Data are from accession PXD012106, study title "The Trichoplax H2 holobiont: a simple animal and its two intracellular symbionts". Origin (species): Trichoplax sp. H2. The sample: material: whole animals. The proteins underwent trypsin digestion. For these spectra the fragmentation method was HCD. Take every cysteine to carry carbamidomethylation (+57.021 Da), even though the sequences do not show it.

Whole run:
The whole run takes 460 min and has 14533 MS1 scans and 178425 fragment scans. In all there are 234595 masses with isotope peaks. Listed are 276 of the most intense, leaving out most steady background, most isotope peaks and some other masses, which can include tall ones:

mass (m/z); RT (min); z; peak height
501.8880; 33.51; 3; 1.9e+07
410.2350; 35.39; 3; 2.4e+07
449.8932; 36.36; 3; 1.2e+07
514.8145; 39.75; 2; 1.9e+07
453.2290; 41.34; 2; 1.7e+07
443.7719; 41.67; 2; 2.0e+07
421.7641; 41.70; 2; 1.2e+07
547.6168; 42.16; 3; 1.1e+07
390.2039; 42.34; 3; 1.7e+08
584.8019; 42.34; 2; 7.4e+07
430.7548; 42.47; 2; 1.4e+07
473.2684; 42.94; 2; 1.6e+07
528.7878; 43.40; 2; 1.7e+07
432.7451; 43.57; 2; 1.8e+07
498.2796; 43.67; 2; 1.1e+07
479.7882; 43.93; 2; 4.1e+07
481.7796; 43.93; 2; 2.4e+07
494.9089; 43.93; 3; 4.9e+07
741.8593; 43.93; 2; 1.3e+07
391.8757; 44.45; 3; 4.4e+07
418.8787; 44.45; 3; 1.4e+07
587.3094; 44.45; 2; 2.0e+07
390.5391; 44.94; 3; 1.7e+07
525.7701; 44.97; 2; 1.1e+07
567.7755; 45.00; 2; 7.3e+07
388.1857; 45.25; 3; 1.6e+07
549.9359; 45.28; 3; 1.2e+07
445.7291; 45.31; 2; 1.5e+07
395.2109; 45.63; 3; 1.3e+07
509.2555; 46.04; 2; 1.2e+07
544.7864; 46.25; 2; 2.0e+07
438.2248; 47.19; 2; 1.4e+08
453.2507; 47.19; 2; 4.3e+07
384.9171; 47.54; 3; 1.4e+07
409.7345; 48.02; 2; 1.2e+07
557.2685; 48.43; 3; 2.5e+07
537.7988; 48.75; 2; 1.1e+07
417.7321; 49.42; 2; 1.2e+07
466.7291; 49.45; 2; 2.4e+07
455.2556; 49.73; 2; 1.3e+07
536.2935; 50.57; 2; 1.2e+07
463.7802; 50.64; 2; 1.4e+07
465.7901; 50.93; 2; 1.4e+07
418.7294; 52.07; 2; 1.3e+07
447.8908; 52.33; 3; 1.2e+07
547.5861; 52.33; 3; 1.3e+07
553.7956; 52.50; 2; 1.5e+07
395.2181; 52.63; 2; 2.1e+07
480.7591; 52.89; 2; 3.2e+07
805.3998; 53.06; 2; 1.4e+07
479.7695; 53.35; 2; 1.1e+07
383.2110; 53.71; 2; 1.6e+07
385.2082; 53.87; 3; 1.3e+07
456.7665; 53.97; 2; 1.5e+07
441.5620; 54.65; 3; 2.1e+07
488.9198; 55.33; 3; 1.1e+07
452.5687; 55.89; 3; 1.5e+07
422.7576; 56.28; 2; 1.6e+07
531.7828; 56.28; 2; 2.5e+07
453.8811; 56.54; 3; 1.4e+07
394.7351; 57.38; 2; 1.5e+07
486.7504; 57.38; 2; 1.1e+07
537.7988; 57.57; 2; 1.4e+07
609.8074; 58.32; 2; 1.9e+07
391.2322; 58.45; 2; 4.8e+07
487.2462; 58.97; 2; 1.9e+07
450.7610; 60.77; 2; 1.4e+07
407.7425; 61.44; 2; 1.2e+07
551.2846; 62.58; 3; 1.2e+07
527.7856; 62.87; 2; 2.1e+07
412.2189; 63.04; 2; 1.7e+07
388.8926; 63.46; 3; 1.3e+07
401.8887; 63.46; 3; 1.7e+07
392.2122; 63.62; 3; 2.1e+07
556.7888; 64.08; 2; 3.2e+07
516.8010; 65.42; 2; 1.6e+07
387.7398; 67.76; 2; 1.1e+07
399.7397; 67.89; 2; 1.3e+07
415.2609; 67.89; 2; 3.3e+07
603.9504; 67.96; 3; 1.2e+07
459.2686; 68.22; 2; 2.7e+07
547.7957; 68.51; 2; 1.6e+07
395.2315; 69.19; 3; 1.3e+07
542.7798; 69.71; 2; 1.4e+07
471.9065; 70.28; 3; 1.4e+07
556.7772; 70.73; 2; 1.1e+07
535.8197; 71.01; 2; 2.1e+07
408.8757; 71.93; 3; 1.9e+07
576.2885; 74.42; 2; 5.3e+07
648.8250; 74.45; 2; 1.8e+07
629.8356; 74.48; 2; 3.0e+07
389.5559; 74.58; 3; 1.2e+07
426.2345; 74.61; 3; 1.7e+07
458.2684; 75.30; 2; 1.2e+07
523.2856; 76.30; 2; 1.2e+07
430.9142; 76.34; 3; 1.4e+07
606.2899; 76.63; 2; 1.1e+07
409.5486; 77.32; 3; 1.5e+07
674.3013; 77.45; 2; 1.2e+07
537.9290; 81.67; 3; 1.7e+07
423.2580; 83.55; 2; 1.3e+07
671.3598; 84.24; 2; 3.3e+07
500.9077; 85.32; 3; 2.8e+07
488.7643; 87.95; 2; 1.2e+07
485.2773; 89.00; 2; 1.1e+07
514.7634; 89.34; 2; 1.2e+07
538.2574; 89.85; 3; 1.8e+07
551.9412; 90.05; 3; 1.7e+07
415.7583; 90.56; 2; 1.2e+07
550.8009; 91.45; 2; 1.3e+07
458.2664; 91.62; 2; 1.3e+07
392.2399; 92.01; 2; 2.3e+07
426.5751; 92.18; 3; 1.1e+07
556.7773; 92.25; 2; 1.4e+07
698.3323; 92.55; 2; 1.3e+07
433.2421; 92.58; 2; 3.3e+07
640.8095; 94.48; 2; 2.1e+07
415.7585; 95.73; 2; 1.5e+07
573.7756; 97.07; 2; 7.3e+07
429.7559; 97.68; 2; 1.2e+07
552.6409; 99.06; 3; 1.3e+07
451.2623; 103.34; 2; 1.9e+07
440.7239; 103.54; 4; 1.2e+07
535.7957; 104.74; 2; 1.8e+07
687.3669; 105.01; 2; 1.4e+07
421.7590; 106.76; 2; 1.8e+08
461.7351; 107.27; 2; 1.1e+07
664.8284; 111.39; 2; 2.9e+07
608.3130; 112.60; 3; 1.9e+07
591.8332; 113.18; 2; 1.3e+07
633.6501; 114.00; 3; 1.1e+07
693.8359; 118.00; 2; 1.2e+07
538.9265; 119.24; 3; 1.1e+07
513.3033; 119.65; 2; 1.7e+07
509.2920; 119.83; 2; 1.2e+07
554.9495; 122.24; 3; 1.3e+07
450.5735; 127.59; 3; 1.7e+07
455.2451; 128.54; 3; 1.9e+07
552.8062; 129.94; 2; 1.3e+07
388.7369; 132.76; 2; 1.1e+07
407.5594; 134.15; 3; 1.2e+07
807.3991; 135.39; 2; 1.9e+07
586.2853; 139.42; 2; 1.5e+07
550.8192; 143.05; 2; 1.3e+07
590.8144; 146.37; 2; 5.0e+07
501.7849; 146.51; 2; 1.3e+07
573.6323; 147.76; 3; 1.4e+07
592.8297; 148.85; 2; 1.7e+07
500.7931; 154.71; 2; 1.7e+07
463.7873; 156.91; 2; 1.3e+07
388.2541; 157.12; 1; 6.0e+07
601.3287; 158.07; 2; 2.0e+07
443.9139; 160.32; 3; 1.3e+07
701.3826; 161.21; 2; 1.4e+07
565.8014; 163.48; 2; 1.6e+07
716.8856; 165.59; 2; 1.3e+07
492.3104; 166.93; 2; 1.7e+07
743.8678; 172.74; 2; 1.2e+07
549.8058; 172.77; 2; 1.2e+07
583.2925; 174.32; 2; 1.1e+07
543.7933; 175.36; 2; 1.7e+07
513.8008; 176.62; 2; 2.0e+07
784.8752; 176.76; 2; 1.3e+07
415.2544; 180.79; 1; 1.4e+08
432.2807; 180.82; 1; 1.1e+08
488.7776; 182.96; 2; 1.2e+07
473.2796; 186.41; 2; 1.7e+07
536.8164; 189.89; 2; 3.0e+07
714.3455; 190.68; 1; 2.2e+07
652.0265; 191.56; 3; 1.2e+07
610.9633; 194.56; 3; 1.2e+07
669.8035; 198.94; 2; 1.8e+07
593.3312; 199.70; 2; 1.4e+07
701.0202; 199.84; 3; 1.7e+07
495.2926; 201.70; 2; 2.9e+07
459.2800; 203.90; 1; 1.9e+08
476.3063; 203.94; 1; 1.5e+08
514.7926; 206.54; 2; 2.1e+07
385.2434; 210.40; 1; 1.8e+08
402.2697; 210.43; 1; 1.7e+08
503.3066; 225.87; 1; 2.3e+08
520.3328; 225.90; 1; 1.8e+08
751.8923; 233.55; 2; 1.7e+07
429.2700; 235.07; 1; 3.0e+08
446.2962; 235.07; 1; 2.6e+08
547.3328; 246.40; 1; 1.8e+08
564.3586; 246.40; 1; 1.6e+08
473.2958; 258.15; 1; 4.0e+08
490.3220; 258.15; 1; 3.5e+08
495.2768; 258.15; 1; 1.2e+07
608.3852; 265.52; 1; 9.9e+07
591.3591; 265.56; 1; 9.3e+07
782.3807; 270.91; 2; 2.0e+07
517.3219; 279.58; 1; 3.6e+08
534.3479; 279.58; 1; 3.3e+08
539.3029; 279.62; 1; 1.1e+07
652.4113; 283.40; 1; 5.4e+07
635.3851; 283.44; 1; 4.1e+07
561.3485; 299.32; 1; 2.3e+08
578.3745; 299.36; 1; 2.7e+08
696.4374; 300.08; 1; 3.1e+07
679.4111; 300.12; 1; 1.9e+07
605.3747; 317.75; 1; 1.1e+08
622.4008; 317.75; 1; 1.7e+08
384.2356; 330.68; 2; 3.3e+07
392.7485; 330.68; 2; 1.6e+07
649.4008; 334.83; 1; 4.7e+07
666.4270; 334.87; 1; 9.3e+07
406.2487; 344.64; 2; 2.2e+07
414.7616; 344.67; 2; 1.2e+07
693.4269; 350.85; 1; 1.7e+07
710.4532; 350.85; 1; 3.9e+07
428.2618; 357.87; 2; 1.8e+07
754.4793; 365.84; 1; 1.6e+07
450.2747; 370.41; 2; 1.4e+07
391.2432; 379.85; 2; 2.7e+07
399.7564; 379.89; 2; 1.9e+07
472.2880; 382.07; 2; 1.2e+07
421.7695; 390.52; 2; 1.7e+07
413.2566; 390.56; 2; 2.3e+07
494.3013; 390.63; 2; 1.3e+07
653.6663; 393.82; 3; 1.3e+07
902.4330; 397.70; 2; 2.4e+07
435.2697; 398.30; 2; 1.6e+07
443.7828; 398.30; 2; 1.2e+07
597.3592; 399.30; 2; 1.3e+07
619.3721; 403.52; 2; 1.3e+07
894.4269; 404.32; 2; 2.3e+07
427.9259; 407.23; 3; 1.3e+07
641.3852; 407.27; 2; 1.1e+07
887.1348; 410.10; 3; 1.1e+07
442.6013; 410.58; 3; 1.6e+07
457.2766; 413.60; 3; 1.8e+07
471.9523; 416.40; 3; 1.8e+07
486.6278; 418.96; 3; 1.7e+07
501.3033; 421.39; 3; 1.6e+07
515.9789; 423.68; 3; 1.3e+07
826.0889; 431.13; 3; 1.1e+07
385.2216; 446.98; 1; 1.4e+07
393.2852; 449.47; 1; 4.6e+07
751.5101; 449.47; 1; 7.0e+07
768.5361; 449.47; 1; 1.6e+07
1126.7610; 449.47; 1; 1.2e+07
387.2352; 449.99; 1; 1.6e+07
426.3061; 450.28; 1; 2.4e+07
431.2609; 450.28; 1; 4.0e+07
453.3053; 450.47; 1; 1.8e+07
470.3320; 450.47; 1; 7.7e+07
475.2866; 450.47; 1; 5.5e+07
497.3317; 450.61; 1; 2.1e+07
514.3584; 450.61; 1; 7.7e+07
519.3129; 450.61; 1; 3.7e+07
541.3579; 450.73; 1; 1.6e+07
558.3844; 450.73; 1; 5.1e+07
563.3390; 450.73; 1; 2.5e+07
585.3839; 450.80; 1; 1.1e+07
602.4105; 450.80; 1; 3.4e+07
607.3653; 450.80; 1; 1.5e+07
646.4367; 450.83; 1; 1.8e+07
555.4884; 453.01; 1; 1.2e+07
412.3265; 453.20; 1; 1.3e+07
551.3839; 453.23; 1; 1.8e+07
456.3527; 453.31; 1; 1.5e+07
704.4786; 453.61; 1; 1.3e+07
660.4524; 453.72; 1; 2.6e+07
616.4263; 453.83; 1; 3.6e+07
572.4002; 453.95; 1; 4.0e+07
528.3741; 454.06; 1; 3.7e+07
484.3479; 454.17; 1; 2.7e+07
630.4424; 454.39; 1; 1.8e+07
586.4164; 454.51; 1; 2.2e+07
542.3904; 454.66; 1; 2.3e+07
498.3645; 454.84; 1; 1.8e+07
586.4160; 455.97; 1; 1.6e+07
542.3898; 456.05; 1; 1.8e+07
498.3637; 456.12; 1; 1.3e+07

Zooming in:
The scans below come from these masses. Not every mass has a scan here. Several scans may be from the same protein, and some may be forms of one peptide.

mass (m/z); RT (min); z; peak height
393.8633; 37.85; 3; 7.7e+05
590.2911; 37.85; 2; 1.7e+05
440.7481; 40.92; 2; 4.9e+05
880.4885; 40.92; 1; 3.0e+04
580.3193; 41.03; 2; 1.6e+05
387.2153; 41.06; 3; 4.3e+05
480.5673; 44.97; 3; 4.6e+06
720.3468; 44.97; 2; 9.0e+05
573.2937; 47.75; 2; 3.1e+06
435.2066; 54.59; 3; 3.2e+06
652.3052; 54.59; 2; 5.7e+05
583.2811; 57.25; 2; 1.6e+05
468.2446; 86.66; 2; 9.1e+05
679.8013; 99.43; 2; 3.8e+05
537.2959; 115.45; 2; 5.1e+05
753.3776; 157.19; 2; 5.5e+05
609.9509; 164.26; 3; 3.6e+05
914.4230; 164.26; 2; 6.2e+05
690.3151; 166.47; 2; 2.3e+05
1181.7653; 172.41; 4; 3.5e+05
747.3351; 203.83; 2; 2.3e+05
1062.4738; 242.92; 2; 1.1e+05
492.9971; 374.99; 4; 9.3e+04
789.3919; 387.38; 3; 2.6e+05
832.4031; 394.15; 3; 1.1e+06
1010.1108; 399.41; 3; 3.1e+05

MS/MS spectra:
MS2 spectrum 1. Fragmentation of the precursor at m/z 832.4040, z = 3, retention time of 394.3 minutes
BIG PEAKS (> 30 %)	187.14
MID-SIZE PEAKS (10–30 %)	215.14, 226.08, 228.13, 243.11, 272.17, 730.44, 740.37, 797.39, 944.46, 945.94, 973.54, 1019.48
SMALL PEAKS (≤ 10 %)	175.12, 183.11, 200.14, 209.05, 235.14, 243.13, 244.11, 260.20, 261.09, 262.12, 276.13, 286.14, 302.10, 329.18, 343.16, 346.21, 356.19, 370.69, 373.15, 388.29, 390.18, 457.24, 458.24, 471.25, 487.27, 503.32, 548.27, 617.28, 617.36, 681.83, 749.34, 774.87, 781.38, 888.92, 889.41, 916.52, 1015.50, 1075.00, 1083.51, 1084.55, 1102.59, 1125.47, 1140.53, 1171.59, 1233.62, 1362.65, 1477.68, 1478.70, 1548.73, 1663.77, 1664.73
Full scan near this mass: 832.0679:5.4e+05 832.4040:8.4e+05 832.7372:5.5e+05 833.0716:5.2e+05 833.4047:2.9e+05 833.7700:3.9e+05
Labelled peaks: 187.14 -> a2; 200.14 -> internal-LN-CO; 215.14 -> b2; 228.13 -> internal-LN; 243.11 -> internal-NQ; 244.11 -> internal-GW; 260.20 -> y2; 261.09 -> internal-EM; 262.12 -> internal-FN; 276.13 -> internal-QF; 302.10 -> internal-DAD; 329.18 -> b3; 343.16 -> internal-NLD; 356.19 -> internal-LNQ; 373.15 -> internal-EGW; 388.29 -> y3; 390.18 -> internal-NQF; 457.24 -> b4; 471.25 -> internal-LNDK; 487.27 -> y8++; 503.32 -> y4; 617.36 -> y5; 681.83 -> y11++; 730.44 -> y6; 774.87 -> y13++; 888.92 -> y15++; 889.41 -> y15++ M+1; 916.52 -> y7; 945.94 -> y16++; 973.54 -> y8; 1019.48 -> y17++; 1075.00 -> y18-NH3++; 1083.51 -> y18++; 1102.59 -> y9; 1140.53 -> y19++; 1233.62 -> y10; 1362.65 -> y11; 1477.68 -> y12; 1548.73 -> y13; 1663.77 -> y14
Peptide call: TLNQFNLDADEMEGWLNDKLK via the M+1 peak (firm, 99%)
From: SH3 domain-containing protein (TRIADDRAFT_59818, B3S6I6, Trichoplax adhaerens)

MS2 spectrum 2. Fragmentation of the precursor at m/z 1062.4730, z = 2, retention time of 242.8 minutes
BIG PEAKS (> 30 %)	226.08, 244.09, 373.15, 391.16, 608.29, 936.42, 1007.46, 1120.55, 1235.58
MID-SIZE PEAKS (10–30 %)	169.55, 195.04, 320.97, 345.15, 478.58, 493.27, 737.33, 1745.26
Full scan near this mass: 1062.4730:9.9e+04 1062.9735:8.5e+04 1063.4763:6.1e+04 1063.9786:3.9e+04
Labelled peaks: 226.08 -> b2-H2O; 244.09 -> b2; 373.15 -> b3-H2O; 391.16 -> b3; 493.27 -> y5; 608.29 -> y6; 737.33 -> y7; 936.42 -> y9; 1007.46 -> y10; 1120.55 -> y11; 1235.58 -> y12
Peptide call: ENFFSTYDIAAQEDTTGSK (firm, 99%)
From: SH3 domain-containing protein (TRIADDRAFT_59818, B3S6I6, Trichoplax adhaerens)

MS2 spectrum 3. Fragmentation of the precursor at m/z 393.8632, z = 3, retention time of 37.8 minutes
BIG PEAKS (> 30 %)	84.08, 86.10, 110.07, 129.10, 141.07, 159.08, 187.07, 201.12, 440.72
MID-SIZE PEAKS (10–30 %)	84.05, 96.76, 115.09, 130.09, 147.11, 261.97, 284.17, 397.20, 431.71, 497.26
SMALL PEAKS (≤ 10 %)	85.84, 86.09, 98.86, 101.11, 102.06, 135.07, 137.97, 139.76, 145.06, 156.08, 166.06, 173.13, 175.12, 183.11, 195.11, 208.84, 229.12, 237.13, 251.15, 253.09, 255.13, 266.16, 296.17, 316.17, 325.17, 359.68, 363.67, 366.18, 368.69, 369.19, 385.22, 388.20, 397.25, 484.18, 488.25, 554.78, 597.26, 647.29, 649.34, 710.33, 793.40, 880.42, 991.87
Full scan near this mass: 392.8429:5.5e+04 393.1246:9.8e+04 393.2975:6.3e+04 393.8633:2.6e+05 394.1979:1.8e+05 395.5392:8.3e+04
Labelled peaks: 84.08 -> K-NH3 immonium; 86.10 -> L/I immonium; 101.11 -> K immonium; 110.07 -> H immonium; 129.10 -> y1-H2O; 130.09 -> y1-NH3; 145.06 -> internal-SG; 147.11 -> y1; 159.08 -> a2; 173.13 -> internal-LS-CO; 183.11 -> internal-LS-H2O; 187.07 -> b2; 201.12 -> internal-LS; 229.12 -> internal-DL; 251.15 -> internal-IH; 253.09 -> internal-HD; 266.16 -> y2-H2O; 284.17 -> y2; 316.17 -> y5-H2O++; 325.17 -> y5++; 359.68 -> y6-H2O++; 366.18 -> internal-HDI; 368.69 -> y6++; 397.20 -> y7++; 397.25 -> y3; 431.71 -> y8-H2O++; 440.72 -> y8++; 488.25 -> y9-H2O++; 497.26 -> y9++; 554.78 -> y10++; 649.34 -> y5; 793.40 -> y7; 880.42 -> y8
Peptide call: ADLSGSHDIHK (firm, 99%)
From: SH3 domain-containing protein (TRIADDRAFT_59818, B3S6I6, Trichoplax adhaerens)

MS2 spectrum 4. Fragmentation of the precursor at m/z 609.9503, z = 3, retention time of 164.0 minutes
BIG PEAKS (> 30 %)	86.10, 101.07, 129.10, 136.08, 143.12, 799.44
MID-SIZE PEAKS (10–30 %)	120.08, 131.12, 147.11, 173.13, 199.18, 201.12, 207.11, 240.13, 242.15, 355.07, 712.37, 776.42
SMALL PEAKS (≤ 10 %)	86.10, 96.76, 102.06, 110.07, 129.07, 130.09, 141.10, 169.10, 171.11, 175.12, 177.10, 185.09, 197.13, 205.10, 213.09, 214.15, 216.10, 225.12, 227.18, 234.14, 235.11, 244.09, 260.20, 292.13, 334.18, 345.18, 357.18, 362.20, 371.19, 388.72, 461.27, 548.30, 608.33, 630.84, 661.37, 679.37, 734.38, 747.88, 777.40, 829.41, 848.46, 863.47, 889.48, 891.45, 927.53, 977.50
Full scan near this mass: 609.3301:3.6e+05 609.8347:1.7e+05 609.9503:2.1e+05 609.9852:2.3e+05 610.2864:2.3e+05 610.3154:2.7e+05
Labelled peaks: 86.10 -> L/I immonium; 101.07 -> Q immonium; 120.08 -> F immonium; 129.10 -> y1-H2O; 130.09 -> y1-NH3; 136.08 -> Y immonium; 141.10 -> internal-PA-CO; 147.11 -> y1; 169.10 -> internal-PA; 173.13 -> a2; 185.09 -> internal-DP-CO; 201.12 -> b2; 213.09 -> internal-DP; 214.15 -> internal-LQ-CO; 216.10 -> internal-QS; 234.14 -> y2; 242.15 -> internal-LQ; 244.09 -> internal-QD; 292.13 -> internal-YQ; 345.18 -> y3-NH3; 357.18 -> internal-LQD; 362.20 -> y3; 388.72 -> y7++; 461.27 -> y4; 608.33 -> y5; 661.37 -> y6-H2O; 679.37 -> y6; 776.42 -> y7; 891.45 -> y8
Peptide call: SLQDDSYQDPAFVQSK (firm, 99%)
From: SH3 domain-containing protein (TRIADDRAFT_59818, B3S6I6, Trichoplax adhaerens)

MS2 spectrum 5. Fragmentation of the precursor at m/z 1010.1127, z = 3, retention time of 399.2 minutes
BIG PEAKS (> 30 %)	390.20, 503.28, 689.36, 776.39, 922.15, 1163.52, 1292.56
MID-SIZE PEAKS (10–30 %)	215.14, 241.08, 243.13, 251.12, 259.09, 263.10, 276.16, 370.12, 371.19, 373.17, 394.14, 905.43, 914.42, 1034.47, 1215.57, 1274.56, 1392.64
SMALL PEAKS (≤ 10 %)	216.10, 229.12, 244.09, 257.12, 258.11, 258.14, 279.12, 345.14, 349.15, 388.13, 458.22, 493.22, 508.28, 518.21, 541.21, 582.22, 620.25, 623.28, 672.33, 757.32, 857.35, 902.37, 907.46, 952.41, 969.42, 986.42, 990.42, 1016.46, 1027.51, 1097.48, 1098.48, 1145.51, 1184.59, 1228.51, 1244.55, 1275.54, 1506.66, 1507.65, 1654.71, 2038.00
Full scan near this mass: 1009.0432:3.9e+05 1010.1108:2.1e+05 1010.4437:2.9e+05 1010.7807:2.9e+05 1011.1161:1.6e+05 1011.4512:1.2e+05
Labelled peaks: 215.14 -> a2; 216.10 -> internal-QS; 229.12 -> internal-VE; 241.08 -> internal-EE-H2O; 243.13 -> b2; 244.09 -> internal-NE; 251.12 -> internal-FM-CO; 257.12 -> internal-QQ; 258.11 -> internal-EQ; 258.14 -> y2-H2O; 259.09 -> internal-EE; 263.10 -> internal-FD; 276.16 -> y2; 279.12 -> internal-FM; 345.14 -> internal-EQS; 349.15 -> internal-GYQ; 370.12 -> internal-EEE-H2O; 371.19 -> b3; 373.17 -> y3-NH3; 388.13 -> internal-EEE; 390.20 -> y3; 394.14 -> internal-MFD; 458.22 -> b4; 503.28 -> y4; 541.21 -> internal-FMFD; 672.33 -> y5-NH3; 689.36 -> y5; 776.39 -> y6; 905.43 -> y7; 952.41 -> b8-NH3; 969.42 -> b8; 1016.46 -> y8-H2O; 1034.47 -> y8; 1097.48 -> b9; 1098.48 -> b9 M+1; 1145.51 -> y9-H2O; 1163.52 -> y9; 1244.55 -> b10; 1274.56 -> y10-H2O; 1275.54 -> y10-NH3; 1292.56 -> y10; 1506.66 -> y12
Peptide call: LEQSYGYQQFMFDVEEEESWINEK (firm, 99%)
From: SH3 domain-containing protein (TRIADDRAFT_59818, B3S6I6, Trichoplax adhaerens)

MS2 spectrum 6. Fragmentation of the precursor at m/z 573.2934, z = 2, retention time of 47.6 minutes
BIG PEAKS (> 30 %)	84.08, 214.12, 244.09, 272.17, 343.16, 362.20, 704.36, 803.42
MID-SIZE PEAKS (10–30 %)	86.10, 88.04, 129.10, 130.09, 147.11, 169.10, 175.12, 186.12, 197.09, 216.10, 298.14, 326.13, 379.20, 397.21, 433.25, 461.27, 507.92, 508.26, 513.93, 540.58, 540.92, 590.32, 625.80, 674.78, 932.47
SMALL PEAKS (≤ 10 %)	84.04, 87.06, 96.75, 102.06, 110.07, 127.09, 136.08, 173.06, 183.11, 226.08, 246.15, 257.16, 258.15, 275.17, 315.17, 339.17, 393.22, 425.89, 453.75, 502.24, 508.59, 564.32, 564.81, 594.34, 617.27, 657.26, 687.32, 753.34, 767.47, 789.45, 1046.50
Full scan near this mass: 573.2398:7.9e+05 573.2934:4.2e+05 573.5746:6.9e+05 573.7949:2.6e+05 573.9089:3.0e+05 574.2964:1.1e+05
Labelled peaks: 84.04 -> E-H2O immonium; 84.08 -> K-NH3 immonium; 87.06 -> N immonium; 102.06 -> E immonium; 129.10 -> y1-H2O; 130.09 -> y1-NH3; 147.11 -> y1; 186.12 -> a2; 197.09 -> b2-NH3; 214.12 -> b2; 216.10 -> internal-SQ; 226.08 -> internal-NE-H2O; 244.09 -> internal-NE; 257.16 -> y2-H2O; 258.15 -> y2-NH3; 275.17 -> y2; 315.17 -> a3; 326.13 -> b3-NH3; 343.16 -> b3; 362.20 -> y3; 461.27 -> y4; 590.32 -> y5; 687.32 -> y6-NH3; 704.36 -> y6; 803.42 -> y7; 932.47 -> y8
Peptide call: VNEVNEVSQK (firm, 99%)
From: SH3 domain-containing protein (TRIADDRAFT_59818, B3S6I6, Trichoplax adhaerens)

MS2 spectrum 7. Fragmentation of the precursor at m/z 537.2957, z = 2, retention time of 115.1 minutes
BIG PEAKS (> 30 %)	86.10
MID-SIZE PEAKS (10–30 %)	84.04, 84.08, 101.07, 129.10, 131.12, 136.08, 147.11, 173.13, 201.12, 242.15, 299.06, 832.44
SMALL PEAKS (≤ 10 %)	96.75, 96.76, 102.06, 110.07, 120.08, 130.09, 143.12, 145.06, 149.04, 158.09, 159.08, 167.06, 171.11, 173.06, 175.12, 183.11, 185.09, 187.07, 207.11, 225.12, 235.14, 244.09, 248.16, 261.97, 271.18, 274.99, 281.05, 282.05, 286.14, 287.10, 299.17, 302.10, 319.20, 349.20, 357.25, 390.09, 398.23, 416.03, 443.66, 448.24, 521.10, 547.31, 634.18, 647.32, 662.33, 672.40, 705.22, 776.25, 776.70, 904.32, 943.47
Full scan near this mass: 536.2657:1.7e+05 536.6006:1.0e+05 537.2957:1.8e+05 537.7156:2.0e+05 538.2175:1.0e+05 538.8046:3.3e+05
Labelled peaks: 84.04 -> E-H2O immonium; 84.08 -> K-NH3 immonium; 86.10 -> L/I immonium; 101.07 -> Q immonium; 102.06 -> E immonium; 129.10 -> y1-H2O; 130.09 -> y1-NH3; 147.11 -> y1; 225.12 -> b2-NH3; 242.15 -> b2; 248.16 -> y2; 271.18 -> a3; 286.14 -> internal-GLD; 299.17 -> b3; 319.20 -> y3; 448.24 -> y4; 547.31 -> y5; 662.33 -> y6; 832.44 -> y8; 943.47 -> y9-NH3
Peptide call: IQGLDVEATK (firm, 99%)
From: SH3 domain-containing protein (TRIADDRAFT_59818, B3S6I6, Trichoplax adhaerens)

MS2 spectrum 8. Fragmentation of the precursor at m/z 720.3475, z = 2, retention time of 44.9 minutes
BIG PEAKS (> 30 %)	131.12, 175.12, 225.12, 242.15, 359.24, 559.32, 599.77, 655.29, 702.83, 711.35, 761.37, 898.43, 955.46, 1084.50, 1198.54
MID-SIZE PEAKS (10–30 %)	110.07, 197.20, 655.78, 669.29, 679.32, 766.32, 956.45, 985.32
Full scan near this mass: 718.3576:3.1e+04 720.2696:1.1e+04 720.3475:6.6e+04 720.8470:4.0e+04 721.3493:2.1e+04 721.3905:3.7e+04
Labelled peaks: 110.07 -> H immonium; 175.12 -> y1; 225.12 -> b2-NH3; 242.15 -> b2; 359.24 -> y3; 559.32 -> y5; 599.77 -> y11++; 655.29 -> y12-NH3++; 679.32 -> b6; 711.35 -> precursor-H2O++; 761.37 -> y7; 898.43 -> y8; 955.46 -> y9; 1084.50 -> y10; 1198.54 -> y11
Peptide call: LQNEGHSDAEAIR (firm, 99%)
From: SH3 domain-containing protein (TRIADDRAFT_59818, B3S6I6, Trichoplax adhaerens)

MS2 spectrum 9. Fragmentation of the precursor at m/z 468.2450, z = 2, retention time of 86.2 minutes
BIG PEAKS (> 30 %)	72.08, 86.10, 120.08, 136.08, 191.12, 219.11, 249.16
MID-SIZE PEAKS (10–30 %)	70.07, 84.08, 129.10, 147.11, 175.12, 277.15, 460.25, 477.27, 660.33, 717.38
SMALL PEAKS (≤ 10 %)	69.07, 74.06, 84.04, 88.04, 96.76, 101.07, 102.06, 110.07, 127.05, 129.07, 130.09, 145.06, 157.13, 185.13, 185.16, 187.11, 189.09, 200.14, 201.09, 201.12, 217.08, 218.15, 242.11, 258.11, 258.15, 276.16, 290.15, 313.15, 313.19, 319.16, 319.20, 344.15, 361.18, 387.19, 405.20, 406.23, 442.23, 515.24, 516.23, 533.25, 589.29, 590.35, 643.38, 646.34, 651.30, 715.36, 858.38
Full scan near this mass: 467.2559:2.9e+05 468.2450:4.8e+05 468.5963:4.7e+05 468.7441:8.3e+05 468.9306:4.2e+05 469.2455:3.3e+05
Labelled peaks: 84.04 -> E-H2O immonium; 84.08 -> K-NH3 immonium; 86.10 -> L/I immonium; 101.07 -> Q immonium; 102.06 -> E immonium; 120.08 -> F immonium; 129.10 -> y1-H2O; 130.09 -> y1-NH3; 147.11 -> y1; 157.13 -> internal-AL-CO; 185.13 -> internal-AL; 191.12 -> a2; 219.11 -> b2; 258.11 -> internal-QE; 258.15 -> y2-H2O; 276.16 -> y2; 290.15 -> b3; 313.19 -> internal-ALQ; 387.19 -> y3-H2O; 405.20 -> y3; 442.23 -> internal-ALQE; 515.24 -> y4-H2O; 516.23 -> y4-NH3; 533.25 -> y4; 646.34 -> y5; 660.33 -> b6; 717.38 -> y6
Peptide call: AFALQEEK (firm, 99%)
From: SH3 domain-containing protein (TRIADDRAFT_59818, B3S6I6, Trichoplax adhaerens)

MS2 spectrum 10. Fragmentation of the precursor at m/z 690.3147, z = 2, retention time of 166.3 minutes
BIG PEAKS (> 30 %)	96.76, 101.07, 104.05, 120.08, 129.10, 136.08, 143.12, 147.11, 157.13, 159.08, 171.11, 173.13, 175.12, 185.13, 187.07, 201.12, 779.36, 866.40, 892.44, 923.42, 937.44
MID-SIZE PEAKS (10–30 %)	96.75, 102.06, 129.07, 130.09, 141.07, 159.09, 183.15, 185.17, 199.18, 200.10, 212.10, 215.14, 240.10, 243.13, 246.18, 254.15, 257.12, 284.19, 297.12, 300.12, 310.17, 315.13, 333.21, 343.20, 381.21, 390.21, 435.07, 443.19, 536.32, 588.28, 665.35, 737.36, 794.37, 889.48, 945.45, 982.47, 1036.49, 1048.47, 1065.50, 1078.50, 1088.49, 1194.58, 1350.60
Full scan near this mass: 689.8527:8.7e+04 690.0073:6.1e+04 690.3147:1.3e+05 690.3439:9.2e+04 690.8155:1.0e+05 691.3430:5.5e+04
Labelled peaks: 101.07 -> Q immonium; 102.06 -> E immonium; 104.05 -> M immonium; 129.10 -> y1-H2O; 130.09 -> y1-NH3; 147.11 -> y1; 159.08 -> a2; 187.07 -> b2; 246.18 -> y2; 297.12 -> b3-H2O; 315.13 -> b3; 333.21 -> y3; 443.19 -> b4; 588.28 -> y10-H2O++; 737.36 -> y6; 866.40 -> y7; 937.44 -> y8; 1048.47 -> y9-NH3; 1065.50 -> y9
Peptide call: DAQQAESWMSVK (firm, 99%)
From: SH3 domain-containing protein (TRIADDRAFT_59818, B3S6I6, Trichoplax adhaerens)

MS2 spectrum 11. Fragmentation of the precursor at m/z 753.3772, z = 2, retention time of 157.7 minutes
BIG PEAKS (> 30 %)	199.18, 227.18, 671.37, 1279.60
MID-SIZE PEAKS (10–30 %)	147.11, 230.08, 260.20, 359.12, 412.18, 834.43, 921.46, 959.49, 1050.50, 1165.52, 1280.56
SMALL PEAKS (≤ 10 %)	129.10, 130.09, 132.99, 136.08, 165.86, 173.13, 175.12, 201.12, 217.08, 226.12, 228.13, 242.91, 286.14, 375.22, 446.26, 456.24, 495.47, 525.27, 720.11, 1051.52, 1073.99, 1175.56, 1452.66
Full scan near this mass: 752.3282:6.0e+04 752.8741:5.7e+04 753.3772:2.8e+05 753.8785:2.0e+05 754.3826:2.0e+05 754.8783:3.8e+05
Labelled peaks: 129.10 -> y1-H2O; 130.09 -> y1-NH3; 136.08 -> Y immonium; 147.11 -> y1; 199.18 -> a2; 217.08 -> internal-ES; 226.12 -> internal-PQ; 227.18 -> b2; 228.13 -> internal-LN; 230.08 -> internal-ND; 260.20 -> y2; 359.12 -> internal-NDE; 375.22 -> y3; 412.18 -> internal-PQAD; 446.26 -> y4; 456.24 -> b4; 525.27 -> internal-PQADI; 671.37 -> y6; 834.43 -> y7; 921.46 -> y8; 1050.50 -> y9; 1165.52 -> y10; 1279.60 -> y11
Peptide call: LLNDESYPQADIK (firm, 99%)
From: SH3 domain-containing protein (TRIADDRAFT_59818, B3S6I6, Trichoplax adhaerens)

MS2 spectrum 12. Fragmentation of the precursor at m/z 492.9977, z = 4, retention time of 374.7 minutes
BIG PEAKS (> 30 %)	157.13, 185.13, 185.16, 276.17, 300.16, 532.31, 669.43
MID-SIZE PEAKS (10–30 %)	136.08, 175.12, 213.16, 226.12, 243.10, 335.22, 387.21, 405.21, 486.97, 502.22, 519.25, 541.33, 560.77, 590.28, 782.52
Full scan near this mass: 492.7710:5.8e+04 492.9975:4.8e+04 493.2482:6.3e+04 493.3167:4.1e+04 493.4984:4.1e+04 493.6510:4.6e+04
Labelled peaks: 175.12 -> y1; 276.17 -> y2; 387.21 -> b3-NH3; 405.21 -> y3; 502.22 -> b4-NH3; 519.25 -> b4; 560.77 -> b9-NH3++; 590.28 -> y5
Peptide call: QKFDDFLKDLEANETR (good, 90%)
From: SH3 domain-containing protein (TRIADDRAFT_59818, B3S6I6, Trichoplax adhaerens)

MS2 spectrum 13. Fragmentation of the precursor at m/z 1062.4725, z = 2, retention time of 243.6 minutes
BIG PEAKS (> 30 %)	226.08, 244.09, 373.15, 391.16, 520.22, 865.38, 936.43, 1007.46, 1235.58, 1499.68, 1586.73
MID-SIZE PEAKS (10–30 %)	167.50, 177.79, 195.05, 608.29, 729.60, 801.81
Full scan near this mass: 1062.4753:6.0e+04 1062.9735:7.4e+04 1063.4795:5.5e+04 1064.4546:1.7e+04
Same precursor as scan 2. Recurring here: scan 2's b2, b3, y6, y9, y10 and y12.
Labelled peaks: 226.08 -> b2-H2O; 244.09 -> b2; 373.15 -> b3-H2O; 391.16 -> b3; 520.22 -> b4-H2O; 608.29 -> y6; 865.38 -> y8; 936.43 -> y9; 1007.46 -> y10; 1235.58 -> y12; 1499.68 -> y14; 1586.73 -> y15
Peptide call: ENFFSTYDIAAQEDTTGSK (firm, 99%)
From: SH3 domain-containing protein (TRIADDRAFT_59818, B3S6I6, Trichoplax adhaerens)

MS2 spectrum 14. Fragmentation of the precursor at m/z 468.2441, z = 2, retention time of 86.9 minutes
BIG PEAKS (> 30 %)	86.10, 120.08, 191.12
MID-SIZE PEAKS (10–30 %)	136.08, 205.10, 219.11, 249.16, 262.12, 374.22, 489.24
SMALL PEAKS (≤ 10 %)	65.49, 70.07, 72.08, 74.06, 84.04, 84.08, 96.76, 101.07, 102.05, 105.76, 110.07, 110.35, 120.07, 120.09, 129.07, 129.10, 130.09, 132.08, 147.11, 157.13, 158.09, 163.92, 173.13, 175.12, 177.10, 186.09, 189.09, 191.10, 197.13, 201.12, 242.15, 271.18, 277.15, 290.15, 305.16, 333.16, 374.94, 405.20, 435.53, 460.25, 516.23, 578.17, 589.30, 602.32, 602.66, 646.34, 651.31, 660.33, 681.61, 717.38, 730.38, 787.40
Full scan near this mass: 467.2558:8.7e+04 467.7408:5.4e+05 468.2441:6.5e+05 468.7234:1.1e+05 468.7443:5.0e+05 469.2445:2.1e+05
Same precursor as scan 9. Recurring here: scan 9's b2, b3, b6, y1, y3, y5 and y6.
Labelled peaks: 84.04 -> E-H2O immonium; 84.08 -> K-NH3 immonium; 86.10 -> L/I immonium; 101.07 -> Q immonium; 102.05 -> E immonium; 120.08 -> F immonium; 129.10 -> y1-H2O; 130.09 -> y1-NH3; 147.11 -> y1; 191.12 -> a2; 219.11 -> b2; 242.15 -> internal-LQ; 290.15 -> b3; 405.20 -> y3; 460.25 -> internal-FALQ; 516.23 -> y4-NH3; 646.34 -> y5; 660.33 -> b6; 717.38 -> y6
Peptide call: AFALQEEK (fair, 70%); else FGGALDGAAR via the M+1 peak (speculative, 15%)
From: SH3 domain-containing protein (TRIADDRAFT_59818, B3S6I6, Trichoplax adhaerens), if the peptide is right

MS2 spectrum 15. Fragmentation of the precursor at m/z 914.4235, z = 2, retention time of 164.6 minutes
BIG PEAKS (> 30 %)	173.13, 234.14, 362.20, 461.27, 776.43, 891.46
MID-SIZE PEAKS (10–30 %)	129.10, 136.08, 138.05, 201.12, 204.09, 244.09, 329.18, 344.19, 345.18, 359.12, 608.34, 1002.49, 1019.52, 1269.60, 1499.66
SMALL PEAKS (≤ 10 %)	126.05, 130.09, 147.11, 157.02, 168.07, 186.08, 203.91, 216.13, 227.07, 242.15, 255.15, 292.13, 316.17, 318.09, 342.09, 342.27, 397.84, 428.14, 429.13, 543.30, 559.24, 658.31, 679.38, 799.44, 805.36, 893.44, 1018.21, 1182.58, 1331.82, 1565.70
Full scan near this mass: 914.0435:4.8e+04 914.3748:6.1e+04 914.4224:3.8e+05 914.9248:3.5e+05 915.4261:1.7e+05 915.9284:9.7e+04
Same neutral mass as scan 4, in a different charge state. Shared peaks include scan 4's y1, y2, y3, y4, y5, y6, y7 and y8.
Labelled peaks: 129.10 -> y1-H2O; 130.09 -> y1-NH3; 136.08 -> Y immonium; 147.11 -> y1; 173.13 -> a2; 201.12 -> b2; 216.13 -> y2-H2O; 234.14 -> y2; 242.15 -> internal-LQ; 244.09 -> internal-QD; 292.13 -> internal-YQ; 316.17 -> internal-PAF; 318.09 -> internal-DDS; 329.18 -> b3; 344.19 -> y3-H2O; 345.18 -> y3-NH3; 359.12 -> internal-QDD; 362.20 -> y3; 461.27 -> y4; 543.30 -> internal-PAFVQ; 559.24 -> b5; 608.34 -> y5; 679.38 -> y6; 776.43 -> y7; 805.36 -> y14-H2O++; 891.46 -> y8; 1002.49 -> y9-NH3; 1019.52 -> y9; 1182.58 -> y10; 1269.60 -> y11; 1499.66 -> y13
Peptide call: SLQDDSYQDPAFVQSK (firm, 99%)
From: SH3 domain-containing protein (TRIADDRAFT_59818, B3S6I6, Trichoplax adhaerens)

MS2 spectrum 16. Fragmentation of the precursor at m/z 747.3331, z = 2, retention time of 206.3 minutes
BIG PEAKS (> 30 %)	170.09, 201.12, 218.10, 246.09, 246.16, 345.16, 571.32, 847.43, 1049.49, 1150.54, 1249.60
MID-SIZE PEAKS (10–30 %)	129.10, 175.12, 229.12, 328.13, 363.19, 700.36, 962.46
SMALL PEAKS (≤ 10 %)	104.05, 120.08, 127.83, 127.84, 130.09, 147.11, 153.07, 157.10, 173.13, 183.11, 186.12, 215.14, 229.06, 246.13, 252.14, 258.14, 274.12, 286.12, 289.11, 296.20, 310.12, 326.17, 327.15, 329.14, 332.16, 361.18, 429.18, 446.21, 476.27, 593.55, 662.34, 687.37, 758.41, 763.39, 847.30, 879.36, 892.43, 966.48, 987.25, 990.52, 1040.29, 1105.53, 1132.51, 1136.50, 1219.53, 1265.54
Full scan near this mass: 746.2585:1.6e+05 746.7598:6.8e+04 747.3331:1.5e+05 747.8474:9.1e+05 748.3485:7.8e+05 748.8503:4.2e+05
Labelled peaks: 129.10 -> y1-H2O; 130.09 -> y1-NH3; 147.11 -> y1; 201.12 -> a2; 229.12 -> b2; 258.14 -> y2-H2O; 363.19 -> y3; 476.27 -> y4; 662.34 -> y5; 763.39 -> y6; 892.43 -> y7; 1136.50 -> y9; 1265.54 -> y10
Peptide call: DIEDEETWISEK (firm, 99%)
From: SH3 domain-containing protein (TRIADDRAFT_59818, B3S6I6, Trichoplax adhaerens)
Apparently also in the isolation window: NMVTSDFEPLDAR, charge 2, m/z 747.85; its peaks: 175.12 -> y1; 246.09 -> b2; 246.16 -> y2; 345.16 -> b3; 571.32 -> y5; 700.36 -> y6; 1249.60 -> y11

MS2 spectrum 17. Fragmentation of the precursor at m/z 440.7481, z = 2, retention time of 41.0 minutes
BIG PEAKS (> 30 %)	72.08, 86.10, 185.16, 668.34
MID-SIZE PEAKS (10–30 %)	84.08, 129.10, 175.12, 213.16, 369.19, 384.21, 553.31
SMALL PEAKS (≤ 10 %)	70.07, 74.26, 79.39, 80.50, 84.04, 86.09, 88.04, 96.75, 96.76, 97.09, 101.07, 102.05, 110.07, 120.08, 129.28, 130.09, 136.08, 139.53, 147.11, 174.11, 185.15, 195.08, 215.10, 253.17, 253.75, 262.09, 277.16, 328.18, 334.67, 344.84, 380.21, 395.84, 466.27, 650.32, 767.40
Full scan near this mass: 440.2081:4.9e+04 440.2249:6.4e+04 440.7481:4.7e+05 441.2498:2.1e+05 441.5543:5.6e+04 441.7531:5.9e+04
Labelled peaks: 72.08 -> V immonium; 84.08 -> K-NH3 immonium; 86.10 -> L/I immonium; 88.04 -> D immonium; 136.08 -> Y immonium; 175.12 -> y1; 185.16 -> a2; 213.16 -> b2; 215.10 -> internal-VD; 277.16 -> y4++; 328.18 -> b3; 334.67 -> y5++; 384.21 -> y6++; 466.27 -> y3; 553.31 -> y4; 650.32 -> y5-H2O; 668.34 -> y5; 767.40 -> y6
Peptide call: LVDSYKR (firm, 98%)
From: SH3 domain-containing protein (TRIADDRAFT_59818, B3S6I6, Trichoplax adhaerens)

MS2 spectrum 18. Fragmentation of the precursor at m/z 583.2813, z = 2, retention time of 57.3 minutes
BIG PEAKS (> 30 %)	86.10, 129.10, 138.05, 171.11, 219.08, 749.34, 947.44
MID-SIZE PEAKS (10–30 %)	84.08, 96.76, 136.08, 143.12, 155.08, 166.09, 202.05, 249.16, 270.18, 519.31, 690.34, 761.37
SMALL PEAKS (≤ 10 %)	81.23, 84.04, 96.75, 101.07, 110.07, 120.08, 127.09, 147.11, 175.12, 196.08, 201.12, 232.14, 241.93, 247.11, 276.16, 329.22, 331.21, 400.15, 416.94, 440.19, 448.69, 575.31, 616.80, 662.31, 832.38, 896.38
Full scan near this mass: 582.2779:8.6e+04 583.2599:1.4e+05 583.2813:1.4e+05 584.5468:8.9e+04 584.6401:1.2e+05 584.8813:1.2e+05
Labelled peaks: 84.04 -> E-H2O immonium; 143.12 -> a2; 171.11 -> b2; 175.12 -> y1; 232.14 -> y2; 270.18 -> b3; 331.21 -> y3; 440.19 -> y8-NH3++; 448.69 -> y8++; 662.31 -> y6; 749.34 -> y7; 832.38 -> y8-CH4SO; 896.38 -> y8
Peptide call: VAVM[Oxidation]SSDEVGR (firm, 99%)
From: SH3 domain-containing protein (TRIADDRAFT_59818, B3S6I6, Trichoplax adhaerens)

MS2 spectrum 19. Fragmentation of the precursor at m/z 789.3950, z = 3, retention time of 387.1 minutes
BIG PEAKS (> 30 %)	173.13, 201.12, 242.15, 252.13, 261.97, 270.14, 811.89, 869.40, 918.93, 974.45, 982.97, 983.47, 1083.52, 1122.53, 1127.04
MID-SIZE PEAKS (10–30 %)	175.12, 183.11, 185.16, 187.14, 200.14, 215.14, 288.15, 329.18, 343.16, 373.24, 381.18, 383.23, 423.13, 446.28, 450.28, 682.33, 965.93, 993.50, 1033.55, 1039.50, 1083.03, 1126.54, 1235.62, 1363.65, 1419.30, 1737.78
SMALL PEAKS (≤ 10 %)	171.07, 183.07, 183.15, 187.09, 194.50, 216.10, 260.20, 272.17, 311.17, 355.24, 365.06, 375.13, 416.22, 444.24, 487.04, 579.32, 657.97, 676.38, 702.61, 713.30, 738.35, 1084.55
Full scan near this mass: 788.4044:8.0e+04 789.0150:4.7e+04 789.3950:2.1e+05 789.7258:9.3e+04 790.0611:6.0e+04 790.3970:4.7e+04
Labelled peaks: 173.13 -> a2; 183.11 -> b2-H2O; 201.12 -> b2; 242.15 -> internal-IQ; 270.14 -> b3-H2O; 288.15 -> b3; 311.17 -> internal-SIQ-H2O; 329.18 -> internal-SIQ; 343.16 -> internal-QVD; 383.23 -> b4-H2O; 450.28 -> y3; 579.32 -> y4; 811.89 -> y12++; 869.40 -> y13++; 918.93 -> y14++; 974.45 -> y15-NH3++; 982.97 -> y15++; 983.47 -> y15++ M+1; 993.50 -> y7; 1039.50 -> y16++; 1083.03 -> y17++; 1122.53 -> y8; 1126.54 -> y18++; 1127.04 -> y18++ M+1; 1235.62 -> y9; 1363.65 -> y10; 1737.78 -> y13
Peptide call: LSSIQVDMQQLENNWEFRK via the M+1 peak (firm, 99%)
From: SH3 domain-containing protein (TRIADDRAFT_59818, B3S6I6, Trichoplax adhaerens)

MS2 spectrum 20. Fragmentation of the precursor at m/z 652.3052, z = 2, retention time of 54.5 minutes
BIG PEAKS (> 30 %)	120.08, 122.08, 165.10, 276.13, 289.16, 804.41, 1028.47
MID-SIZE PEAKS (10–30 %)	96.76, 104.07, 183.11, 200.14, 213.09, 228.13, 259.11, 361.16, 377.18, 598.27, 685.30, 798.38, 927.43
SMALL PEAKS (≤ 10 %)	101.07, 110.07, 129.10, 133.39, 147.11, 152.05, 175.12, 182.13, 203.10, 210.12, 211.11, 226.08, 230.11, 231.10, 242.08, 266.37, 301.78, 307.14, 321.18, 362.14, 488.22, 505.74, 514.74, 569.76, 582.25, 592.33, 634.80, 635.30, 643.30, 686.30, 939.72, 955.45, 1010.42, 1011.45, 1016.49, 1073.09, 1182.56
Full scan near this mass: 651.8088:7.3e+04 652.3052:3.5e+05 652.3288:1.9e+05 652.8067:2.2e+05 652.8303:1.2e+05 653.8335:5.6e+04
Labelled peaks: 101.07 -> Q immonium; 110.07 -> H immonium; 120.08 -> F immonium; 175.12 -> y1; 203.10 -> internal-TE-CO; 213.09 -> internal-TE-H2O; 230.11 -> internal-QT; 231.10 -> internal-TE; 259.11 -> b2-NH3; 276.13 -> b2; 289.16 -> y2; 377.18 -> b3; 488.22 -> b4-H2O; 505.74 -> y9-H2O++; 514.74 -> y9++; 569.76 -> y10-H2O++; 598.27 -> y5; 643.30 -> precursor-H2O++; 685.30 -> y6; 798.38 -> y7; 927.43 -> y8; 1011.45 -> y9-NH3; 1028.47 -> y9
Peptide call: FQTELSGHDNR (firm, 99%)
From: SH3 domain-containing protein (TRIADDRAFT_59818, B3S6I6, Trichoplax adhaerens)

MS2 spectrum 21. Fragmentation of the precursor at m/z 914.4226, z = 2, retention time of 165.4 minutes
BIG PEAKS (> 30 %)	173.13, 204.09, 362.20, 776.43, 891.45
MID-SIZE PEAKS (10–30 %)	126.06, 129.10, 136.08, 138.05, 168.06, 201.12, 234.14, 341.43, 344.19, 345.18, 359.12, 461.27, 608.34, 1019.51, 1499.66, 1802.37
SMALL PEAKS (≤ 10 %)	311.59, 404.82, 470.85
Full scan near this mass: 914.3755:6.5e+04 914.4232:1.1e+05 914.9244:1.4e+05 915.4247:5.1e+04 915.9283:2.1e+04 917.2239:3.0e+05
The same neutral mass as scan 4, in a different charge state. The peaks in common include scan 4's b2, y2, y3, y4, y5, y7 and y8.
Labelled peaks: 129.10 -> y1-H2O; 136.08 -> Y immonium; 173.13 -> a2; 201.12 -> b2; 234.14 -> y2; 344.19 -> y3-H2O; 345.18 -> y3-NH3; 359.12 -> internal-QDD; 362.20 -> y3; 461.27 -> y4; 608.34 -> y5; 776.43 -> y7; 891.45 -> y8; 1019.51 -> y9; 1499.66 -> y13
Peptide call: SLQDDSYQDPAFVQSK (firm, 99%)
From: SH3 domain-containing protein (TRIADDRAFT_59818, B3S6I6, Trichoplax adhaerens)

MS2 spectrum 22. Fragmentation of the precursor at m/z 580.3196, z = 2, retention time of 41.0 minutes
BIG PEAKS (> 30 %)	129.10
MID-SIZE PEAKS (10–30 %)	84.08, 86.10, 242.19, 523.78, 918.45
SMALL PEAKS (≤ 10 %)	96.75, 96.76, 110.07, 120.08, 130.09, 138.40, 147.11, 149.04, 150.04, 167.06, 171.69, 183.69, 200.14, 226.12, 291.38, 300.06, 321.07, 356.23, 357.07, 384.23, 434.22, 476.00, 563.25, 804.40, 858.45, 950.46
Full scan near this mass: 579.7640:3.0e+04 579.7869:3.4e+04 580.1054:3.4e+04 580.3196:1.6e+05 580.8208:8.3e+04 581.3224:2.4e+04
Labelled peaks: 84.08 -> K-NH3 immonium; 86.10 -> L/I immonium; 129.10 -> y1-H2O; 130.09 -> y1-NH3; 147.11 -> y1; 242.19 -> b2; 356.23 -> b3; 434.22 -> y4; 523.78 -> y9++; 804.40 -> y7; 918.45 -> y8
Peptide call: IKNIQETADK (firm, 99%)
From: SH3 domain-containing protein (TRIADDRAFT_59818, B3S6I6, Trichoplax adhaerens)

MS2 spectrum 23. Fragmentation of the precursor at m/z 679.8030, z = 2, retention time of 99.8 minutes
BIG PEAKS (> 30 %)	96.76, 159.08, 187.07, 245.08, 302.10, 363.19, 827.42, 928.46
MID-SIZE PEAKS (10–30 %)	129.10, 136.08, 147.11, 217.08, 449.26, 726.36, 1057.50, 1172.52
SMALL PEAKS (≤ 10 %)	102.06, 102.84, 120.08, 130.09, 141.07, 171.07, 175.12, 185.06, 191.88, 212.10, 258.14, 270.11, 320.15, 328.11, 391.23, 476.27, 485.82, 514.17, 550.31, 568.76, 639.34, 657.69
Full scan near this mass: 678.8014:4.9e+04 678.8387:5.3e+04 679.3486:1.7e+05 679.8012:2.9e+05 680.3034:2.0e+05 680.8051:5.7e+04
Labelled peaks: 102.06 -> E immonium; 129.10 -> y1-H2O; 130.09 -> y1-NH3; 136.08 -> Y immonium; 147.11 -> y1; 159.08 -> a2; 187.07 -> b2; 217.08 -> internal-SE; 245.08 -> internal-DE; 258.14 -> y2-H2O; 302.10 -> b3; 363.19 -> y3; 476.27 -> y4; 514.17 -> b5-H2O; 639.34 -> y5; 726.36 -> y6; 827.42 -> y7; 928.46 -> y8; 1057.50 -> y9; 1172.52 -> y10
Peptide call: DADETTSYISEK (firm, 99%)
From: SH3 domain-containing protein (TRIADDRAFT_59818, B3S6I6, Trichoplax adhaerens)

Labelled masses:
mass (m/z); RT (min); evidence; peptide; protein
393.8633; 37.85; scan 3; ADLSGSHDIHK; SH3 domain-containing protein (B3S6I6)
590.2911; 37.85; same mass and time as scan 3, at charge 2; ADLSGSHDIHK; SH3 domain-containing protein (B3S6I6)
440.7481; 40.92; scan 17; LVDSYKR; SH3 domain-containing protein (B3S6I6)
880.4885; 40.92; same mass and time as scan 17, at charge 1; LVDSYKR; SH3 domain-containing protein (B3S6I6)
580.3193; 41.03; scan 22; IKNIQETADK; SH3 domain-containing protein (B3S6I6)
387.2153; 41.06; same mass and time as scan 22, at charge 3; IKNIQETADK; SH3 domain-containing protein (B3S6I6)
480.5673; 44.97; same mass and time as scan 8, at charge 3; LQNEGHSDAEAIR; SH3 domain-containing protein (B3S6I6)
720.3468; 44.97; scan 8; LQNEGHSDAEAIR; SH3 domain-containing protein (B3S6I6)
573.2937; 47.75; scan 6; VNEVNEVSQK; SH3 domain-containing protein (B3S6I6)
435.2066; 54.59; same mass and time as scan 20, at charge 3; FQTELSGHDNR; SH3 domain-containing protein (B3S6I6)
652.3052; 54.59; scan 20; FQTELSGHDNR; SH3 domain-containing protein (B3S6I6)
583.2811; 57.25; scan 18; VAVM[Oxidation]SSDEVGR; SH3 domain-containing protein (B3S6I6)
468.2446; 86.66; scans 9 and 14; AFALQEEK; SH3 domain-containing protein (B3S6I6)
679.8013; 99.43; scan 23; DADETTSYISEK; SH3 domain-containing protein (B3S6I6)
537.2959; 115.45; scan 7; IQGLDVEATK; SH3 domain-containing protein (B3S6I6)
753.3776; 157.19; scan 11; LLNDESYPQADIK; SH3 domain-containing protein (B3S6I6)
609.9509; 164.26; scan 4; SLQDDSYQDPAFVQSK; SH3 domain-containing protein (B3S6I6)
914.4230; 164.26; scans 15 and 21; SLQDDSYQDPAFVQSK; SH3 domain-containing protein (B3S6I6)
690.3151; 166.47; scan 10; DAQQAESWMSVK; SH3 domain-containing protein (B3S6I6)
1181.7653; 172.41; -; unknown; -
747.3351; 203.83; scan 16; DIEDEETWISEK; SH3 domain-containing protein (B3S6I6)
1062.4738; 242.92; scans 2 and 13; ENFFSTYDIAAQEDTTGSK; SH3 domain-containing protein (B3S6I6)
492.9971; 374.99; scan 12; QKFDDFLKDLEANETR; SH3 domain-containing protein (B3S6I6)
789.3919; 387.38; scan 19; LSSIQVDMQQLENNWEFRK via the M+1 peak; SH3 domain-containing protein (B3S6I6)
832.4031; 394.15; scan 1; TLNQFNLDADEMEGWLNDKLK via the M+1 peak; SH3 domain-containing protein (B3S6I6)
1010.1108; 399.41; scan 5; LEQSYGYQQFMFDVEEEESWINEK; SH3 domain-containing protein (B3S6I6)

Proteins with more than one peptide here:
- Scans 1, 2, 3, 4, 5, 6, 7, 8, 9, 10, 11, 12, 13, 15, 16, 17, 18, 19, 20, 21, 22 and 23: 19 peptides of SH3 domain-containing protein (TRIADDRAFT_59818, B3S6I6, Trichoplax adhaerens). These scans cover residues 1071-1077, 1115-1153, 1175-1185, 1189-1211, 1237-1246, 1368-1386, 1401-1431, 1439-1446, 1498-1534, 1718-1729, 1755-1788 and 1812-1835 of its 2413 residues. Scan 14 may belong here too.